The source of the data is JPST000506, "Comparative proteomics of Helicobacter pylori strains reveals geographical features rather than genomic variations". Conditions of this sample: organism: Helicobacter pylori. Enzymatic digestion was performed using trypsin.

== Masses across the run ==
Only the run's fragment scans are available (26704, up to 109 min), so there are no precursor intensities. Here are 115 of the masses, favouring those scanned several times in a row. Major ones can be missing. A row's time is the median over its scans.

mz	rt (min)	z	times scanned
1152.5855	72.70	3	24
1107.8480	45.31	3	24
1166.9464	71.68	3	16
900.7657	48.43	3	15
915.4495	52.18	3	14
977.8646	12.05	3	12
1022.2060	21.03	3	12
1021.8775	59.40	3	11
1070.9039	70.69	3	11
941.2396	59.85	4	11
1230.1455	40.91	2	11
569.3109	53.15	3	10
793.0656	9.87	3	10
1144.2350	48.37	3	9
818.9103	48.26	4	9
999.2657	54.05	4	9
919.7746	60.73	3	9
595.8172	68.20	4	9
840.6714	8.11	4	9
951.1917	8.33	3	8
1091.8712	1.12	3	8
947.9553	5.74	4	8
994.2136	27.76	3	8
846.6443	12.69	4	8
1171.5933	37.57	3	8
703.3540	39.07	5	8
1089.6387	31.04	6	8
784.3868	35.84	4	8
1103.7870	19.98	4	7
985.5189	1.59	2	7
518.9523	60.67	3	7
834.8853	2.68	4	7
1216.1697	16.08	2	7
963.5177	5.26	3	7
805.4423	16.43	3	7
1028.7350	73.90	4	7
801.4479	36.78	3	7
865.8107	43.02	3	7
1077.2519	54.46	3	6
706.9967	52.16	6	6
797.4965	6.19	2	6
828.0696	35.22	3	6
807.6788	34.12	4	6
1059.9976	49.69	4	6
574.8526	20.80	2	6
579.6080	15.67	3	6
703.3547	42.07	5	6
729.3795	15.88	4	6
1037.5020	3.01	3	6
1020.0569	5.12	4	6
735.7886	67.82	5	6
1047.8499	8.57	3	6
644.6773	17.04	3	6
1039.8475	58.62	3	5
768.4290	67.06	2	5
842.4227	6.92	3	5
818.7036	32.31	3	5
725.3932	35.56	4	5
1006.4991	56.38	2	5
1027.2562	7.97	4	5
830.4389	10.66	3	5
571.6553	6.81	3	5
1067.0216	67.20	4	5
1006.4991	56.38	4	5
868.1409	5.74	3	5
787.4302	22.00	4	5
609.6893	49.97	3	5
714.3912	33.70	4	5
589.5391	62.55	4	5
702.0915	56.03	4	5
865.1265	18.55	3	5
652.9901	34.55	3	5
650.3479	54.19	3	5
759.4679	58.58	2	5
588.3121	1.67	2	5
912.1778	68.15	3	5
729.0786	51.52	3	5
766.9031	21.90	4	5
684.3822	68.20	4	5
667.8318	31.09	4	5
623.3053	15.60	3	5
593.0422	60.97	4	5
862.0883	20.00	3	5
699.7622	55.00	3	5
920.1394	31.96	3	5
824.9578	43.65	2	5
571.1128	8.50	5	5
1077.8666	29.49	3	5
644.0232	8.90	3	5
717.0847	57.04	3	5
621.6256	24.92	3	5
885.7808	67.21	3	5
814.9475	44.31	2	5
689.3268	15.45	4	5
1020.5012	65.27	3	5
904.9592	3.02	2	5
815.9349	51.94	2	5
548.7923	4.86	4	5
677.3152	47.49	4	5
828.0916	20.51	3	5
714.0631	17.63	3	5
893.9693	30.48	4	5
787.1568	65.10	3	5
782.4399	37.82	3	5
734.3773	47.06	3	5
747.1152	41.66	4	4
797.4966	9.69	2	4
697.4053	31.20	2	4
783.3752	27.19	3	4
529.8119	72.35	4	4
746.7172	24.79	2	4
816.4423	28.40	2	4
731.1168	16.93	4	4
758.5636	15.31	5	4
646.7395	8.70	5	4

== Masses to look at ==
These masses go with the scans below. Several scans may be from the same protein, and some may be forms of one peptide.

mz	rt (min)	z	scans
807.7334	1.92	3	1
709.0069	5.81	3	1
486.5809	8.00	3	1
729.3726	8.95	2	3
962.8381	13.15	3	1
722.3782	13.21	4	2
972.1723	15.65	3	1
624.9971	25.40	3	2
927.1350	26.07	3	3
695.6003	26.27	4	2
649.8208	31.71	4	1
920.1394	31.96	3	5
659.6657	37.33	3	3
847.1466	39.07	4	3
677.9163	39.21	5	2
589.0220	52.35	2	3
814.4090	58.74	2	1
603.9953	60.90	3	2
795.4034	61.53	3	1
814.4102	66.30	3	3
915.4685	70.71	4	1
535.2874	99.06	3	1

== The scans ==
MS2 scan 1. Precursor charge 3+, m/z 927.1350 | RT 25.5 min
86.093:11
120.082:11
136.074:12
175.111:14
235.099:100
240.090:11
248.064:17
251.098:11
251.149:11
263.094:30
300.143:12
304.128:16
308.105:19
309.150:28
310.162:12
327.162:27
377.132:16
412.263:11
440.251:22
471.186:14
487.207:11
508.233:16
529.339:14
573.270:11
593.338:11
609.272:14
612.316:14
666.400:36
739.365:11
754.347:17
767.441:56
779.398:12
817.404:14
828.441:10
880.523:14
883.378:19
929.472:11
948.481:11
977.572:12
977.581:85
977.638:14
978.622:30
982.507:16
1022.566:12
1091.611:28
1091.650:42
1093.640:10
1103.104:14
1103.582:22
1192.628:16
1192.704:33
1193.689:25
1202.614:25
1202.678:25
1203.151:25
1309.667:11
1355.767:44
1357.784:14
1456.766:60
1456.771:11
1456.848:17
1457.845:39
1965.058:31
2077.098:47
Peak identities: 529.339: y4; 666.400: y5 +H; 767.441: y6 +T; 880.523: y7 +I; 977.581: y8 +P; 1091.650: y9 +N; 1355.767: y11 +YT; 1456.771: y12 +T; 982.507: y16++; 2077.098: y17 +L; 327.162: internal PTQ; 440.251: internal PTQL; 86.093: immonium L/I; 120.082: immonium F; 136.074: immonium Y
Proposed sequence: DFNPTQLSC(cam)FITYTNPITHQIIR, probability 90%
Protein: tRNA uridine 5-carboxymethylaminomethyl modification enzyme MnmG (mnmG, P56138)

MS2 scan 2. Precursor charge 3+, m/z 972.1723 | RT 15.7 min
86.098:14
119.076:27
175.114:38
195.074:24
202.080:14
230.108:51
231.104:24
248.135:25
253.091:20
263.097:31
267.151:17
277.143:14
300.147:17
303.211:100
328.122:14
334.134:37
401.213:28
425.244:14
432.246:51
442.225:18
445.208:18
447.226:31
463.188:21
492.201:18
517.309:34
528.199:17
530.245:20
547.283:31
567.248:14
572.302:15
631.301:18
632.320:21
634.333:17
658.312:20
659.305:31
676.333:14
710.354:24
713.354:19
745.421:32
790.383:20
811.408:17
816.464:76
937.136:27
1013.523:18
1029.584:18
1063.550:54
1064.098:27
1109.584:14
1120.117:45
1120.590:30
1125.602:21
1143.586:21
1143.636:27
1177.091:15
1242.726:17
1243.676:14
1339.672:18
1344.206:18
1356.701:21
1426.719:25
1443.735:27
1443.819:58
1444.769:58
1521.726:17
Peak identities: 303.211: y2 +KR; 517.309: y4 +VD; 745.421: y6 +LD; 816.464: y7 +A; 1029.584: y9 +NV; 572.302: y10++ +N; 1356.701: y12 +NV; 1443.735: y13 +S; 1063.550: y20++; 492.201: b4; 676.333: b6 +AL; 401.213: y3-NH3; 1125.602: y10-H2O; 1339.672: y12-NH3; 1426.719: y13-NH3; 658.312: b6-H2O; 659.305: b6-NH3; 1013.523: b10-H2O; 447.226: internal FDAL; 86.098: immonium L/I
Proposed sequence: TQFDALIGNANNLVSNVNNVALDVDKR, probability 90%
Protein: Mce related protein (HPATCC43504_00067, A0AAD1D9J1)

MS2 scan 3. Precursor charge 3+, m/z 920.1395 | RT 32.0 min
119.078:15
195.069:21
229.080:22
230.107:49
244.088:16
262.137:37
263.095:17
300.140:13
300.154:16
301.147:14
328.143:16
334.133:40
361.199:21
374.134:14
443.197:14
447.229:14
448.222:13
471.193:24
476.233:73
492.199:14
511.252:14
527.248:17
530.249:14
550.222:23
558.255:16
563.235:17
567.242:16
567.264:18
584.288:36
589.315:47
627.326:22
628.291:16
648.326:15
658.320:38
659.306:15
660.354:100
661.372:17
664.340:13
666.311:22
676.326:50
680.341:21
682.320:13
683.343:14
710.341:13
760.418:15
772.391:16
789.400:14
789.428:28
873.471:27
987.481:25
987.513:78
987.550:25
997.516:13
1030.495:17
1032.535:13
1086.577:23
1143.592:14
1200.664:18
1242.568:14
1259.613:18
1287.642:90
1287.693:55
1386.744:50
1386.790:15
Relative to scan 2, this peptide measures about 156.10 Da lighter. Shared peaks include scan 2's b6. Moved by the same mass: that scan's y6 to 589.315 (y5 here), y7 to 660.354 (y6 here), y9 to 873.471 (y8 here), y13 to 1287.642 (y12 here).
Peak identities: 262.137: y2 +DK; 476.233: y4 +DV; 589.315: y5 +L; 660.354: y6 +A; 873.471: y8 +NV; 987.513: y9 +N; 1086.577: y10 +V; 1287.642: y12 +SN; 1386.744: y13 +V; 563.235: b5; 676.326: b6 +L; 789.428: b7 +I; 1259.613: b12; 230.107: y4-NH3++; 658.320: b6-H2O; 659.306: b6-NH3; 772.391: b7-NH3; 1242.568: b12-NH3; 300.154: internal DAL; 301.147: internal VSN
Proposed sequence: TQFDALIGNANNLVSNVNNVALDVDK, probability 99%
Protein: Mce related protein (HPATCC43504_00067, A0AAD1D9J1)

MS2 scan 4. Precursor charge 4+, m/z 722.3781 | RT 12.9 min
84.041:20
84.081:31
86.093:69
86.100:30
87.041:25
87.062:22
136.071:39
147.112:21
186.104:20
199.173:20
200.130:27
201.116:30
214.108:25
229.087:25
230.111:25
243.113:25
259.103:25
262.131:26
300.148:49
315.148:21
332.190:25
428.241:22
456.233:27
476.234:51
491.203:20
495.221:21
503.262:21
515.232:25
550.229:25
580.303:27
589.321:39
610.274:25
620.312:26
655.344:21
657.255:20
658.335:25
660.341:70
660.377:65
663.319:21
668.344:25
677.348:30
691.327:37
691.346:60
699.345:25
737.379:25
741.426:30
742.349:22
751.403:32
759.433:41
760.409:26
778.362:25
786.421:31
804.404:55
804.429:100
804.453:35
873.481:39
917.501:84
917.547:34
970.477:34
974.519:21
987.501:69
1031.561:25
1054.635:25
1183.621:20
Compared with scan 3, the neutral mass is about 128.09 Da heavier. Shared peaks include scan 3's y4, y5, y8 and y9. Moved by the same mass: scan 3's b6 to 804.429 (b7 here), b7 to 917.501 (b8 here).
Peak identities: 147.112: y1 +K; 476.234: y4 +DVD; 589.321: y5 +L; 759.433: y7 +VA; 873.481: y8 +N; 987.501: y9 +N; 620.312: b5; 691.346: b6 +A; 804.429: b7 +L; 917.501: b8 +I; 974.519: b9 +G; 580.303: b11++ +NA; 230.111: y4-NH3++; 741.426: y7-H2O; 970.477: y9-NH3; 786.421: b7-H2O; 84.081: immonium K-NH3
Proposed sequence: KTQFDALIGNANNLVSNVNNVALDVDK, probability 90%
Protein: Mce related protein (HPATCC43504_00067, A0AAD1D9J1)

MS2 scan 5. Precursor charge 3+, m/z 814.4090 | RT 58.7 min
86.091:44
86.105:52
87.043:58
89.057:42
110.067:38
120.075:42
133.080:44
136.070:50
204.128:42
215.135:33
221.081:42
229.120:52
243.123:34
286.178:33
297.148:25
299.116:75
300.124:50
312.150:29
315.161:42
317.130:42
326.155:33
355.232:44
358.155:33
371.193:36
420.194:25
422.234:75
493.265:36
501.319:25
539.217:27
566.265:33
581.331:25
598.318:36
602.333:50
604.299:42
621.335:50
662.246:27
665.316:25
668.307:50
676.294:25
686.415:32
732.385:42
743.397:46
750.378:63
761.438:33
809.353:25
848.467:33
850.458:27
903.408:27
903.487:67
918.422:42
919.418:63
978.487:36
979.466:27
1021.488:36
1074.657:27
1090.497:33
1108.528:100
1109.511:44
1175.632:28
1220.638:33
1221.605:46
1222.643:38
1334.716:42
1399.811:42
Peak identities: no ion series assigned
Proposed sequence: not identified

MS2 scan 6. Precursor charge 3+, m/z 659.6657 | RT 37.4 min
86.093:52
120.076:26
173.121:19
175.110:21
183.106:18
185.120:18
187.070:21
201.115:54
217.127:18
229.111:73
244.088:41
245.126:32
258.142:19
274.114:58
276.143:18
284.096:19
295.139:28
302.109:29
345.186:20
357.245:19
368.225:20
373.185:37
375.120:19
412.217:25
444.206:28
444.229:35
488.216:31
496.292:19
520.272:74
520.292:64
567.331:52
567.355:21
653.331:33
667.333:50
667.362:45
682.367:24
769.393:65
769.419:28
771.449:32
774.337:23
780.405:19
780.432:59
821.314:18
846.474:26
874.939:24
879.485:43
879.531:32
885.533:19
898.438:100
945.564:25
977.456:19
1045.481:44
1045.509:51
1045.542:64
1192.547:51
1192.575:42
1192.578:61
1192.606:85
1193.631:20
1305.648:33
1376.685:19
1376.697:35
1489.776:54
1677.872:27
Peak identities: 496.292: y4; 567.331: y5 +A; 682.367: y6 +D; 769.393: y7 +S; 898.438: y8 +E; 1045.509: y9 +F; 1192.575: y10 +F; 1305.648: y11 +I; 653.331: y11++; 1376.697: y12 +A; 1489.776: y13 +L; 874.939: y16++ +AGM; 488.216: b5
Proposed sequence: LDAGMLAIFFESDAHALR, probability 99%
Protein: Flagellar motor-switch protein (NCTC13094_00246, A0A377RP45)

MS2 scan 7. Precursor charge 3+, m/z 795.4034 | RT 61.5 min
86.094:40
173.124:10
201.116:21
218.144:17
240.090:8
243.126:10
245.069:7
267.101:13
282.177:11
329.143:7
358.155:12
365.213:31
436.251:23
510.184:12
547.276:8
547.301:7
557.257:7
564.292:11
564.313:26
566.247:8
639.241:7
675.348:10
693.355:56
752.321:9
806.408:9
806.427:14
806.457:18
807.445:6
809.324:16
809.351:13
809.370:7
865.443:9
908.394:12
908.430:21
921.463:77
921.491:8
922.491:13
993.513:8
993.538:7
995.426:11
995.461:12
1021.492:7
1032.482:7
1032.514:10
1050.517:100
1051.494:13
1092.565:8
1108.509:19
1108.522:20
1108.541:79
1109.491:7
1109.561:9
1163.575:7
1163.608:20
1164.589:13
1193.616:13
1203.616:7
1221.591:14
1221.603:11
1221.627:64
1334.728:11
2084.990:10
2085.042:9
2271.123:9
Peak identities: 365.213: y3 +FAK; 436.251: y4 +A; 564.313: y5 +Q; 693.355: y6 +E; 806.427: y7 +L; 921.463: y8 +D; 1050.517: y9 +E; 1163.608: y10 +L; 2084.990: y18; 1092.565: y19++ +V; 2271.123: y20 +S; 865.443: b8; 993.513: b9 +Q; 1108.522: b10 +D; 1221.603: b11 +L; 675.348: y6-H2O; 1032.514: y9-H2O; 282.177: b3-H2O; 1203.616: b11-H2O; 1193.616: a11; 329.143: internal EQA; 86.094: immonium L/I
Proposed sequence: LSVGIEHEQDLLEDLEQAFAK, probability 99%
Protein: Cystathionine gamma-synthase (BB451_00905, A0AB73RRE6)

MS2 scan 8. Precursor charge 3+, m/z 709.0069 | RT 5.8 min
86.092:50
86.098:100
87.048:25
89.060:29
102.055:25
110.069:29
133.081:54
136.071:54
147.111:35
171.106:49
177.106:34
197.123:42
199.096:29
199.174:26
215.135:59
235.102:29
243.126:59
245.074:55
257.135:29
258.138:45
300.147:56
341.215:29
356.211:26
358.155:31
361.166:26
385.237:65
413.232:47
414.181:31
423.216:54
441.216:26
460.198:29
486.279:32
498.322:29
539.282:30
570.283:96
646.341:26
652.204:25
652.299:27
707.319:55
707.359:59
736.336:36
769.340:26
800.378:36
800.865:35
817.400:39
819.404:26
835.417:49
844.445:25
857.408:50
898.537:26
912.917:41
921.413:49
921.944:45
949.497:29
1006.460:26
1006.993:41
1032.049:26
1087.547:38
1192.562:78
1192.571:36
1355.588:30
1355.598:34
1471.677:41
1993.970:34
Peak identities: 147.111: y1 +K; 423.216: y3 +FE; 570.283: y4 +F; 707.359: y5 +H; 835.417: y6 +Q; 539.282: y8++ +EL; 1192.562: y9 +D; 921.413: y14++; 652.299: y15+++ +I; 1006.460: y16++ +G; 413.232: b4; 817.400: y6-H2O; 912.917: y14-NH3++; 86.098: immonium L/I; 102.055: immonium E; 110.069: immonium H
Proposed sequence: LGIEIEDYDELQHFFEK, probability 50%; else IGIEIEDYDELQHFFEK, probability 50%
The I/L forms fit the peaks equally well.
Protein: 3-methyladenine DNA glycosylase (EGV97_05195, A0A2A6RT93)

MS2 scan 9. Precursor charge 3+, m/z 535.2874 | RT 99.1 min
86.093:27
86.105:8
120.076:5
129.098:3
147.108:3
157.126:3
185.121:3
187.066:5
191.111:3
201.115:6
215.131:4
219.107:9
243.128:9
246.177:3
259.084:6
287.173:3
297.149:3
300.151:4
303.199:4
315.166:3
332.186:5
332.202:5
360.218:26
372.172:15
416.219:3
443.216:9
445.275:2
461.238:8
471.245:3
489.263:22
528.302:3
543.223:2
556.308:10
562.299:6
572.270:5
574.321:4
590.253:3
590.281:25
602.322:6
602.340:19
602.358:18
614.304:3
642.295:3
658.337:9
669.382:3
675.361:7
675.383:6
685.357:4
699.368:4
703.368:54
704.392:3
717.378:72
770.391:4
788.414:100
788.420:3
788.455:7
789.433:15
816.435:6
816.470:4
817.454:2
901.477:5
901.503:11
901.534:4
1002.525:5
Peak identities: 246.177: y2 +VK; 303.199: y3 +G; 360.218: y4 +G; 489.263: y5 +E; 602.358: y6 +L; 717.378: y7 +D; 788.414: y8 +A; 901.503: y9 +I; 332.202: b3 +FAL; 461.238: b4 +E; 590.281: b5 +E; 703.368: b6 +L; 816.435: b7 +I; 1002.525: b9 +AD; 699.368: y7-H2O; 770.391: y8-H2O; 572.270: b5-H2O; 685.357: b6-H2O; 788.455: a7; 443.216: internal ALEE
Proposed sequence: FALEELIADLEGGVK, probability 99%
Protein: Cystathionine gamma-synthase (BB451_00905, A0AB73RRE6)

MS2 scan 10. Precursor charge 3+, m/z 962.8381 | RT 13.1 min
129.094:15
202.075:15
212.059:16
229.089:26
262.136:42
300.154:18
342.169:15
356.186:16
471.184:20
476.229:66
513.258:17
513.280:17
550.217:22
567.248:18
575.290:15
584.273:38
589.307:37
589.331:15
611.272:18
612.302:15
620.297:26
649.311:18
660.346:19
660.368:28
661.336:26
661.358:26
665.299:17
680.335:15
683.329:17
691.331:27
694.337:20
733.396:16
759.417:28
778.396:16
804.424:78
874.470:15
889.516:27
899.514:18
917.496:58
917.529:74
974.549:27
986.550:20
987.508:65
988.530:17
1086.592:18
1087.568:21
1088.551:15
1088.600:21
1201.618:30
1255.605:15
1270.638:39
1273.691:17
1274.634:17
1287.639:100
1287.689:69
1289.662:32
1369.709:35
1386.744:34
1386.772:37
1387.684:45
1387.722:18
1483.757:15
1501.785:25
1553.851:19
The same neutral mass as scan 4, at another charge and at about the same time. The peaks in common include that scan's b5, b6, b7, b8, y4, y5, y7 and y9.
Peak identities: 262.136: y2 +DK; 476.229: y4 +DV; 589.331: y5 +L; 660.346: y6 +A; 759.417: y7 +V; 987.508: y9 +NN; 1086.592: y10 +V; 1287.639: y12 +SN; 1386.744: y13 +V; 620.297: b5; 691.331: b6 +A; 804.424: b7 +L; 917.496: b8 +I; 974.549: b9 +G; 1088.551: b10 +N; 1387.684: b13 +ANN; 694.337: b13++; 1270.638: y12-NH3; 899.514: b8-H2O; 1369.709: b13-H2O; 1483.757: b14-NH3; 229.089: internal NN; 300.154: internal DAL; 356.186: internal IGNA
Proposed sequence: KTQFDALIGNANNLVSNVNNVALDVDK, probability 99%
Protein: Mce related protein (HPATCC43504_00067, A0AAD1D9J1)

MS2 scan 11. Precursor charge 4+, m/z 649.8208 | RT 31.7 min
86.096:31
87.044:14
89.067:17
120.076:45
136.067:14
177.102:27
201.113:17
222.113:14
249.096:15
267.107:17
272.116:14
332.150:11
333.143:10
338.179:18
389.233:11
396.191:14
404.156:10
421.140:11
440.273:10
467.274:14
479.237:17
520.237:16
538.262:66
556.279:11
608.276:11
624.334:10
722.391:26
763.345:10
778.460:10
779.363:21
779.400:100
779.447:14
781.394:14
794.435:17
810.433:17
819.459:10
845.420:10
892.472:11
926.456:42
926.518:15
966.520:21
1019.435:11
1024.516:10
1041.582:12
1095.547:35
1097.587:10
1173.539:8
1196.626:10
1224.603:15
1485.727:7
Peak identities: 338.179: y2 +YR; 538.262: y4 +AE; 722.391: y6 +AL; 779.400: y7 +G; 926.456: y8 +F; 1019.435: b9; 1173.539: b11 +PG; 779.363: b15++; 421.140: internal SM(ox)EG; 86.096: immonium L/I
Proposed sequence: VSM(ox)EGVEDRPGIAAEIFGALAEYR, probability 90%
Protein: Aspartokinase (lysC, O25827)

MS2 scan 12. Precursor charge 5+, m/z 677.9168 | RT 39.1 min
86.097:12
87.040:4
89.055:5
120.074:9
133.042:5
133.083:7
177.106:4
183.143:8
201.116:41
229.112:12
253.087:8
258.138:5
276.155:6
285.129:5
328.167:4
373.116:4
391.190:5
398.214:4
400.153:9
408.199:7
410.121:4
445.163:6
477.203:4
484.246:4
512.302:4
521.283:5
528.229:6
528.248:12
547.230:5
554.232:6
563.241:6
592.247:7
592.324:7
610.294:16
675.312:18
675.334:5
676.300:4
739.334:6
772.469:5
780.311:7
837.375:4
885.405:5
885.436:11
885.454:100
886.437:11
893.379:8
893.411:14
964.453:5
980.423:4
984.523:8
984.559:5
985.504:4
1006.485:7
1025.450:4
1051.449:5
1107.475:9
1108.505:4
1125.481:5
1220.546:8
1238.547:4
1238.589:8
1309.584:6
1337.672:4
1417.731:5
Peak identities: 276.155: y2 +EK; 391.190: y3 +D; 528.248: y4 +H; 675.312: y5 +F; 885.454: y7 +PI; 984.523: y8 +V; 484.246: y8-NH3++; 408.199: internal GNVH; 86.097: immonium L/I
Proposed sequence: DIFTNNDC(cam)AIGNVHPC(cam)DIMTLVPIFHDEK, probability 60%
Protein: Acetone carboxylase subunit alpha (B0X64_08135, A0A293S2I2), if the peptide is right

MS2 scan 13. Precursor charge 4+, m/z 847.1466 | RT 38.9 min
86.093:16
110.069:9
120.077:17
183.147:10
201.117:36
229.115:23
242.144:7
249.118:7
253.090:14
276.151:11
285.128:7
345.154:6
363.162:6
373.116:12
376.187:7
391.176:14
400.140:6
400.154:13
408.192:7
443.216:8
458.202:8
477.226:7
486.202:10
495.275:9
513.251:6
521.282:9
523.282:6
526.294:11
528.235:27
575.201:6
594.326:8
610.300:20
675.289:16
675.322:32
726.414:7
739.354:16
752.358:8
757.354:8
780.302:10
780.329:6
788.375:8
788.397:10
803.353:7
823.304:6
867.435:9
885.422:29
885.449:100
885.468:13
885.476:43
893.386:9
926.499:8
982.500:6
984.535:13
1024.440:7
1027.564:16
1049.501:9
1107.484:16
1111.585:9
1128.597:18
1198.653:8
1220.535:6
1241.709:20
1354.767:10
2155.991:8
Peak identities: 276.151: y2 +EK; 391.176: y3 +D; 528.235: y4 +H; 675.322: y5 +F; 788.397: y6 +I; 885.449: y7 +P; 443.216: y7++; 1198.653: y10 +TLV; 229.115: b2 +DI; 376.187: b3 +F; 477.226: b4 +T; 867.435: y7-H2O; 345.154: internal C(cam)AI; 363.162: internal FTN; 373.116: internal PC(cam)D; 486.202: internal PC(cam)DI; 86.093: immonium L/I; 110.069: immonium H; 120.077: immonium F
Proposed sequence: DIFTNNDC(cam)AIGNVHPC(cam)DIMTLVPIFHDEK, probability 90%
Protein: Acetone carboxylase subunit alpha (B0X64_08135, A0A293S2I2)

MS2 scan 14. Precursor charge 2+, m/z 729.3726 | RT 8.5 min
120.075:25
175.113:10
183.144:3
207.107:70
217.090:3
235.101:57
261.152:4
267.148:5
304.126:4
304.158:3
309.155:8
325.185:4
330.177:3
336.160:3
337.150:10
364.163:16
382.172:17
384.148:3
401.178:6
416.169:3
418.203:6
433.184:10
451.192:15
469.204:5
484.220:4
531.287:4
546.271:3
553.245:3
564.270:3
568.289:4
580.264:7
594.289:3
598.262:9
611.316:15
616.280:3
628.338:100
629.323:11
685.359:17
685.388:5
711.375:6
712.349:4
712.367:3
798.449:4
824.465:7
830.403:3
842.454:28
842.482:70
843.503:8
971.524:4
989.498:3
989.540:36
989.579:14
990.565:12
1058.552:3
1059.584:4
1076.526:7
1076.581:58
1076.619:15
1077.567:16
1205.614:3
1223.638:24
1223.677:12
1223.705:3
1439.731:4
Peak identities: 304.158: y2 +ER; 418.203: y3 +N; 531.287: y4 +L; 628.338: y5 +P; 842.482: y7 +LT; 989.540: y8 +F; 1076.581: y9 +S; 1223.638: y10 +F; 382.172: b3 +SFF; 469.204: b4 +S; 616.280: b5 +F; 830.403: b7 +LT; 401.178: y3-NH3; 611.316: y5-NH3; 711.375: y6-H2O; 712.367: y6-NH3; 824.465: y7-H2O; 971.524: y8-H2O; 1058.552: y9-H2O; 1205.614: y10-H2O; 364.163: b3-H2O; 451.192: b4-H2O; 598.262: b5-H2O; 325.185: internal PLN
Proposed sequence: SFFSFLTPLNER, probability 99%
Protein: a variant or close relative of tRNA uridine 5-carboxymethylaminomethyl modification enzyme MnmG (mnmG, P56138)

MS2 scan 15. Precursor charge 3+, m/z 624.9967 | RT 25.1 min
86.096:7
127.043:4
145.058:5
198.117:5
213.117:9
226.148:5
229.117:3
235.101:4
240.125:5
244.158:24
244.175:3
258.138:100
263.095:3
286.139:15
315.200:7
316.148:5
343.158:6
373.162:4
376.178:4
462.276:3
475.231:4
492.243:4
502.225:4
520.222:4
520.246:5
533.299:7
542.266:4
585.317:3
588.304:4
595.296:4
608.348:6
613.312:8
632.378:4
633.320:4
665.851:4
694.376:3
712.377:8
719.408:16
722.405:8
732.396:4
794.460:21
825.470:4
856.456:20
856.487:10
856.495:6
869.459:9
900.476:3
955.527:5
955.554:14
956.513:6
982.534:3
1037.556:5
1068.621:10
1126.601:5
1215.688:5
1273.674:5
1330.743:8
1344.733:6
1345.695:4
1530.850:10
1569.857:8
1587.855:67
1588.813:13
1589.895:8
Peak identities: 315.200: y3 +APK; 462.276: y4 +F; 533.299: y5 +A; 632.378: y6 +V; 719.408: y7 +S; 856.456: y8 +H; 955.527: y9 +V; 1068.621: y10 +I; 1215.688: y11 +F; 608.348: y11++; 665.851: y12++ +D; 722.405: y13++ +L; 1530.850: y14 +S; 1587.855: y15 +G; 286.139: b2 +(cam)-DL; 343.158: b3 +G; 1569.857: y15-H2O; 145.058: a1; 316.148: internal SLD; 86.096: immonium L/I
Proposed sequence: (cam)-DLGSLDFIVHSVAFAPK, probability 50%; else D(cam)LGSLDFIVHSVAFAPK, probability 15%
These differ only in where the modification sits.
Protein: Enoyl-[acyl-carrier-protein] reductase [NADH] FabI (fabI, O24990), if the peptide is right

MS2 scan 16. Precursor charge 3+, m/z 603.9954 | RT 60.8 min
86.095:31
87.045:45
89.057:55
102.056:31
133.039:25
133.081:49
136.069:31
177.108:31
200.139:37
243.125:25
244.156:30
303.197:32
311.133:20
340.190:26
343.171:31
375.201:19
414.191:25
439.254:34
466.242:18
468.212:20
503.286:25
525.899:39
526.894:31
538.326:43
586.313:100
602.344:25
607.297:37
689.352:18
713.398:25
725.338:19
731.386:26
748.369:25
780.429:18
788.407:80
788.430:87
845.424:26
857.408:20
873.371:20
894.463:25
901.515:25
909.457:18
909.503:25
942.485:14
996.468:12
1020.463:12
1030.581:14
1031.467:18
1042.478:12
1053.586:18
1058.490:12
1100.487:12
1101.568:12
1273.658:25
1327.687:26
Peak identities: no ion series assigned
Proposed sequence: no confident match

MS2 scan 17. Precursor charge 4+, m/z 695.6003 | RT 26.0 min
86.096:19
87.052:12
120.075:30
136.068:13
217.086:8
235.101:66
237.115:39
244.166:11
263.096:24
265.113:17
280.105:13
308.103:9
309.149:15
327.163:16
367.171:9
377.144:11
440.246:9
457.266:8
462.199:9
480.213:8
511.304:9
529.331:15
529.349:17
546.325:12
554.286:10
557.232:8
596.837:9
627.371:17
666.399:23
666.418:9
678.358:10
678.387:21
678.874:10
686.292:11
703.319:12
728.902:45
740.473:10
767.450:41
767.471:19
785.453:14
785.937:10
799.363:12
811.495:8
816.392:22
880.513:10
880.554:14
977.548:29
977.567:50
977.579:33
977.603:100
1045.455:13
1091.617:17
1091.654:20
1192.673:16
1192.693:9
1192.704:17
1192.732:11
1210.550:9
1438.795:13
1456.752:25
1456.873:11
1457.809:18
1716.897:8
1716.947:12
The same neutral mass as scan 1, in a different charge state and at about the same time. Recurring here: that scan's y4, y5, y6 and y8.
Peak identities: 529.349: y4; 666.399: y5 +H; 767.450: y6 +T; 880.554: y7 +I; 977.579: y8 +P; 1091.617: y9 +N; 546.325: y9++; 1192.673: y10 +T; 596.837: y10++; 678.387: y11++ +Y; 728.902: y12++ +T; 785.453: y13++ +I; 1716.947: y14 +F; 377.144: b3 +DFN; 816.392: b7; 1438.795: y12-H2O; 557.232: b5-H2O; 799.363: b7-NH3; 1045.455: b9-H2O; 367.171: internal THQ; 480.213: internal TYTN; 86.096: immonium L/I
Proposed sequence: DFNPTQLSC(cam)FITYTNPITHQIIR, probability 99%
Protein: tRNA uridine 5-carboxymethylaminomethyl modification enzyme MnmG (mnmG, P56138)

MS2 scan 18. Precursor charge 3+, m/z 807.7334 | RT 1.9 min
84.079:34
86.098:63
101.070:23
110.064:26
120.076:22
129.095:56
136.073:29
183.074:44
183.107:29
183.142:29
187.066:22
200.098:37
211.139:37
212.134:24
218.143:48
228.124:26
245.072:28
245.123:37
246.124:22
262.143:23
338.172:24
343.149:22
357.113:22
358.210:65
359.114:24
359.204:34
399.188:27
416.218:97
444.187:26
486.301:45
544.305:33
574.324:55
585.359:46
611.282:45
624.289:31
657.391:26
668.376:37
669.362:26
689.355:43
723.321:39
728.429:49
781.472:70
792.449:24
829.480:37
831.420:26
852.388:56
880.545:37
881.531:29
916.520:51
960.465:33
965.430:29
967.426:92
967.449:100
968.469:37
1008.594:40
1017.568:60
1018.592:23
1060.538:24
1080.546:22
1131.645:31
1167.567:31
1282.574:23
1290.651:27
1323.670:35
Peak identities: 574.324: y5; 689.355: y6 +D; 967.426: y8 +DY; 1080.546: y9 +I; 1167.567: y10 +S; 1282.574: y11 +D; 183.074: b2 +(pyro)-QA; 668.376: b6; 781.472: b7 +L; 880.545: b8 +V; 1008.594: b9 +Q; 1323.670: b12-H2O; 86.098: immonium L/I; 101.070: immonium Q; 136.073: immonium Y
Proposed sequence: (pyro)-QALKPFLVQMDSIDYDENIAK, probability 99%
Protein: a variant or close relative of Aspartokinase (lysC, O25827)

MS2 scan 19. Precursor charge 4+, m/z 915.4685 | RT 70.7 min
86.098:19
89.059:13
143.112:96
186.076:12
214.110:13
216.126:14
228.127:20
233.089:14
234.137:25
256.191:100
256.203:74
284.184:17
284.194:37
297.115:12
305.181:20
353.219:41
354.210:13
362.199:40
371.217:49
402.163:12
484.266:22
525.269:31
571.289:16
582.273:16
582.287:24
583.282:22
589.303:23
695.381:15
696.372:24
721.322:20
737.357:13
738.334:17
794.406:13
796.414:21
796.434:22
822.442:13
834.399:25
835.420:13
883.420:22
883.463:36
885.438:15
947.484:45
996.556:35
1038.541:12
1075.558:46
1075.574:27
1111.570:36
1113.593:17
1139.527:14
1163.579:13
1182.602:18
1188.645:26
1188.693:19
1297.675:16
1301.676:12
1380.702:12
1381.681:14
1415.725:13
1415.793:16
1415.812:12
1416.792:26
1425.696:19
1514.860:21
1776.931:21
Peak identities: 305.181: y3 +ASK; 362.199: y4 +G; 525.269: y5 +Y; 582.287: y6 +G; 695.381: y7 +L; 796.414: y8 +T; 883.463: y9 +S; 1111.570: y11 +DL; 1182.602: y12 +A; 1425.696: y14 +EN; 885.438: y17++ +NVM; 1163.579: y34+++; 284.194: b2 +(cam)-II; 589.303: b5 +SMS; 1776.931: b17; 583.282: y12-NH3++; 353.219: b3-H2O; 484.266: b4-H2O; 571.289: b5-H2O; 256.203: a2; 86.098: immonium L/I
Proposed sequence: (cam)-IISMSPPSSGGTHLIQILNVMENADLSTLGYGASK, probability 35%
Protein: a variant or close relative of Glutathione hydrolase proenzyme (BCM300_01449, A0A238GXH4), if the peptide is right

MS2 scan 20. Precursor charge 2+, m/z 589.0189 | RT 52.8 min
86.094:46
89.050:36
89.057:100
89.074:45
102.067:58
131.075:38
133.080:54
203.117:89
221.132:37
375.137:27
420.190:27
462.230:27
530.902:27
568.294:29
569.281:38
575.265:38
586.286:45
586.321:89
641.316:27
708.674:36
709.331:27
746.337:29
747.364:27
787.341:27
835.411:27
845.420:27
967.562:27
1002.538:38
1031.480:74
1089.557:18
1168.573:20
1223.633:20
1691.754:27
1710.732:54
Peak identities: no ion series assigned
Proposed sequence: unassigned

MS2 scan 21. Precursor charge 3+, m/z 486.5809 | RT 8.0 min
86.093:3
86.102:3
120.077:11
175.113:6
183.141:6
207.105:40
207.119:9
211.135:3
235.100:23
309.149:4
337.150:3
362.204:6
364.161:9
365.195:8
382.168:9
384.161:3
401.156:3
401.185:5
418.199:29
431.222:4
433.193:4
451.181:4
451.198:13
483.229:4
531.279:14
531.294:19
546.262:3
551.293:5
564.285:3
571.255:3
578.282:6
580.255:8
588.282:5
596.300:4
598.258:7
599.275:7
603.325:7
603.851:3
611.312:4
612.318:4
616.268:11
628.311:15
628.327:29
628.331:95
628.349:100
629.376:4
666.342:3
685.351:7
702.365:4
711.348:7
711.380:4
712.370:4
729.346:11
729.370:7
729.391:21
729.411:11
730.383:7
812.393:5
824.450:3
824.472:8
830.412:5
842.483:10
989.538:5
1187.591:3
Same neutral mass as scan 14, in a different charge state. Shared peaks include scan 14's b5, b7, y3, y4, y5, y7 and y8.
Peak identities: 418.199: y3 +NER; 531.294: y4 +L; 628.349: y5 +P; 729.391: y6 +T; 365.195: y6++; 842.483: y7 +L; 989.538: y8 +F; 612.318: y10++ +FS; 616.268: b5; 729.370: b6 +L; 830.412: b7 +T; 401.185: y3-NH3; 611.312: y5-NH3; 711.380: y6-H2O; 712.370: y6-NH3; 824.472: y7-H2O; 603.325: y10-H2O++; 364.161: b3-H2O; 451.198: b4-H2O; 598.258: b5-H2O; 711.348: b6-H2O; 812.393: b7-H2O; 588.282: a5
Proposed sequence: SFFSFLTPLNER, probability 99%
Protein: a variant or close relative of tRNA uridine 5-carboxymethylaminomethyl modification enzyme MnmG (mnmG, P56138)

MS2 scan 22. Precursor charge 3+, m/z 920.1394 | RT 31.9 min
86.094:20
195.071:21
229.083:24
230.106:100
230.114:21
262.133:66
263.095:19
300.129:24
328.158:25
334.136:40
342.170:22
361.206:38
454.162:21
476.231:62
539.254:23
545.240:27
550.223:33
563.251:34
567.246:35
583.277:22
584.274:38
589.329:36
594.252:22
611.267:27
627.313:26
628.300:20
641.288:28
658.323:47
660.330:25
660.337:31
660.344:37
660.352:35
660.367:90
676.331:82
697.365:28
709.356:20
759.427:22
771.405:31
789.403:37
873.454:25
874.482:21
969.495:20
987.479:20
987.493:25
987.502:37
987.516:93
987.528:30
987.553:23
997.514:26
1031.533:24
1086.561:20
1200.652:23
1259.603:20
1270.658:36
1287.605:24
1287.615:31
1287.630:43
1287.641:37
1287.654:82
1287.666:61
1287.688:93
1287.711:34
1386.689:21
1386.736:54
Same precursor as scan 3 and at about the same time. The peaks in common include scan 3's y4, y5, y6, y8, y9, y10, y12 and y13.
Peak identities: 361.206: y3 +VDK; 476.231: y4 +D; 589.329: y5 +L; 660.352: y6 +A; 759.427: y7 +V; 873.454: y8 +N; 987.516: y9 +N; 1086.561: y10 +V; 1287.654: y12 +SN; 1386.736: y13 +V; 230.114: b2 +TQ; 563.251: b5 +FDA; 676.331: b6 +L; 789.403: b7 +I; 1031.533: b10 +GNA; 1259.603: b12 +NN; 230.106: y4-NH3++; 969.495: y9-H2O; 545.240: b5-H2O; 658.323: b6-H2O; 771.405: b7-H2O; 300.129: internal NAN; 86.094: immonium L/I
Proposed sequence: TQFDALIGNANNLVSNVNNVALDVDK, probability 99%
Protein: Mce related protein (HPATCC43504_00067, A0AAD1D9J1)

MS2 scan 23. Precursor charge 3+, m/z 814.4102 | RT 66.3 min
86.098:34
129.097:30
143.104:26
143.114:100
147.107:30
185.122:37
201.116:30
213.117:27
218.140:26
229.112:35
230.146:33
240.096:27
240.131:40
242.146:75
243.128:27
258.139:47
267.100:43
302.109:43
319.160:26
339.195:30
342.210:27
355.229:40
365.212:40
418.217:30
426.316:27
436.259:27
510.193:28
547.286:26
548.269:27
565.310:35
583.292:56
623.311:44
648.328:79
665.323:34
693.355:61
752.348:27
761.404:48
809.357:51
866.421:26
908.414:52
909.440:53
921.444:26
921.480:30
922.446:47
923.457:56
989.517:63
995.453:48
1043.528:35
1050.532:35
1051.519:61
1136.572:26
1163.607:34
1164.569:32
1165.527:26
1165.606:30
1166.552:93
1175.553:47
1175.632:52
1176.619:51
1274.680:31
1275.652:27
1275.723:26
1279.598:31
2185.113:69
Peak identities: 365.212: y3 +FAK; 436.259: y4 +A; 693.355: y6 +EQ; 921.480: y8 +DL; 1163.607: y10 +LE; 922.446: b8; 1050.532: b9 +Q; 1165.527: b10 +D; 547.286: y5-NH3; 240.131: b2-H2O; 866.421: b15-NH3++; 230.146: a2; 86.098: immonium L/I
Proposed sequence: (cam)-LSVGIEHEQDLLEDLEQAFAK, probability 40%
Protein: Cystathionine gamma-synthase (BB451_00905, A0AB73RRE6), if the peptide is right

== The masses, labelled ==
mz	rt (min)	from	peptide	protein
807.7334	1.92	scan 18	(pyro)-QALKPFLVQMDSIDYDENIAK	a variant or close relative of lysC
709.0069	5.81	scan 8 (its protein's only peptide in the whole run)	LGIEIEDYDELQHFFEK (I or L uncertain)	3-methyladenine DNA glycosylase (A0A2A6RT93) (rests on one peptide)
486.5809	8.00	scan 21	SFFSFLTPLNER	a variant or close relative of mnmG
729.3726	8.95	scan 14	SFFSFLTPLNER	a variant or close relative of mnmG
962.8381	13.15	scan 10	KTQFDALIGNANNLVSNVNNVALDVDK	Mce related protein (A0AAD1D9J1)
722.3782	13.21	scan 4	KTQFDALIGNANNLVSNVNNVALDVDK	Mce related protein (A0AAD1D9J1)
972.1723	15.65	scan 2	TQFDALIGNANNLVSNVNNVALDVDKR	Mce related protein (A0AAD1D9J1)
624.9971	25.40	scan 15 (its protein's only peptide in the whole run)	(cam)-DLGSLDFIVHSVAFAPK (uncertain)	fabI, if the peptide is right (rests on one peptide)
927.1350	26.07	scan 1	DFNPTQLSC(cam)FITYTNPITHQIIR	mnmG
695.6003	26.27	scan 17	DFNPTQLSC(cam)FITYTNPITHQIIR	mnmG
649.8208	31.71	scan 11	VSM(ox)EGVEDRPGIAAEIFGALAEYR	lysC
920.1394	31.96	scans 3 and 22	TQFDALIGNANNLVSNVNNVALDVDK	Mce related protein (A0AAD1D9J1)
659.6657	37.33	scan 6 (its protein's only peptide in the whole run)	LDAGMLAIFFESDAHALR	Flagellar motor-switch protein (A0A377RP45) (rests on one peptide)
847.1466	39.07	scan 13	DIFTNNDC(cam)AIGNVHPC(cam)DIMTLVPIFHDEK	Acetone carboxylase subunit alpha (A0A293S2I2)
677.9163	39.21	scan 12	DIFTNNDC(cam)AIGNVHPC(cam)DIMTLVPIFHDEK (uncertain)	Acetone carboxylase subunit alpha (A0A293S2I2), if the peptide is right
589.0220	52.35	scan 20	unknown	-
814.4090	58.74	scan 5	unknown	-
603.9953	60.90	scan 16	unknown	-
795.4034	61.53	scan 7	LSVGIEHEQDLLEDLEQAFAK	Cystathionine gamma-synthase (A0AB73RRE6)
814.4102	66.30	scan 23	(cam)-LSVGIEHEQDLLEDLEQAFAK (only a guess)	Cystathionine gamma-synthase (A0AB73RRE6), if the peptide is right
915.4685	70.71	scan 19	(cam)-IISMSPPSSGGTHLIQILNVMENADLSTLGYGASK (only a guess)	a variant or close relative of Glutathione hydrolase proenzyme (A0A238GXH4), if the peptide is right
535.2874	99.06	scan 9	FALEELIADLEGGVK	Cystathionine gamma-synthase (A0AB73RRE6)

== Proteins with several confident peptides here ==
- Scans 1, 14, 17 and 21: 2 peptides of tRNA uridine 5-carboxymethylaminomethyl modification enzyme MnmG (mnmG, P56138) or of its close relatives.
- Scans 2, 3, 4, 10 and 22: 3 peptides of Mce related protein (HPATCC43504_00067, A0AAD1D9J1). These scans cover residues 191-218 of its 271 residues.
- Scans 7 and 9: 2 peptides of Cystathionine gamma-synthase (BB451_00905, A0AB73RRE6). These scans cover residues 53-67 and 358-378 of its 380 residues. Scan 23 may belong here too.
- Scans 11 and 18: 2 peptides of Aspartokinase (lysC, O25827) or of its close relatives.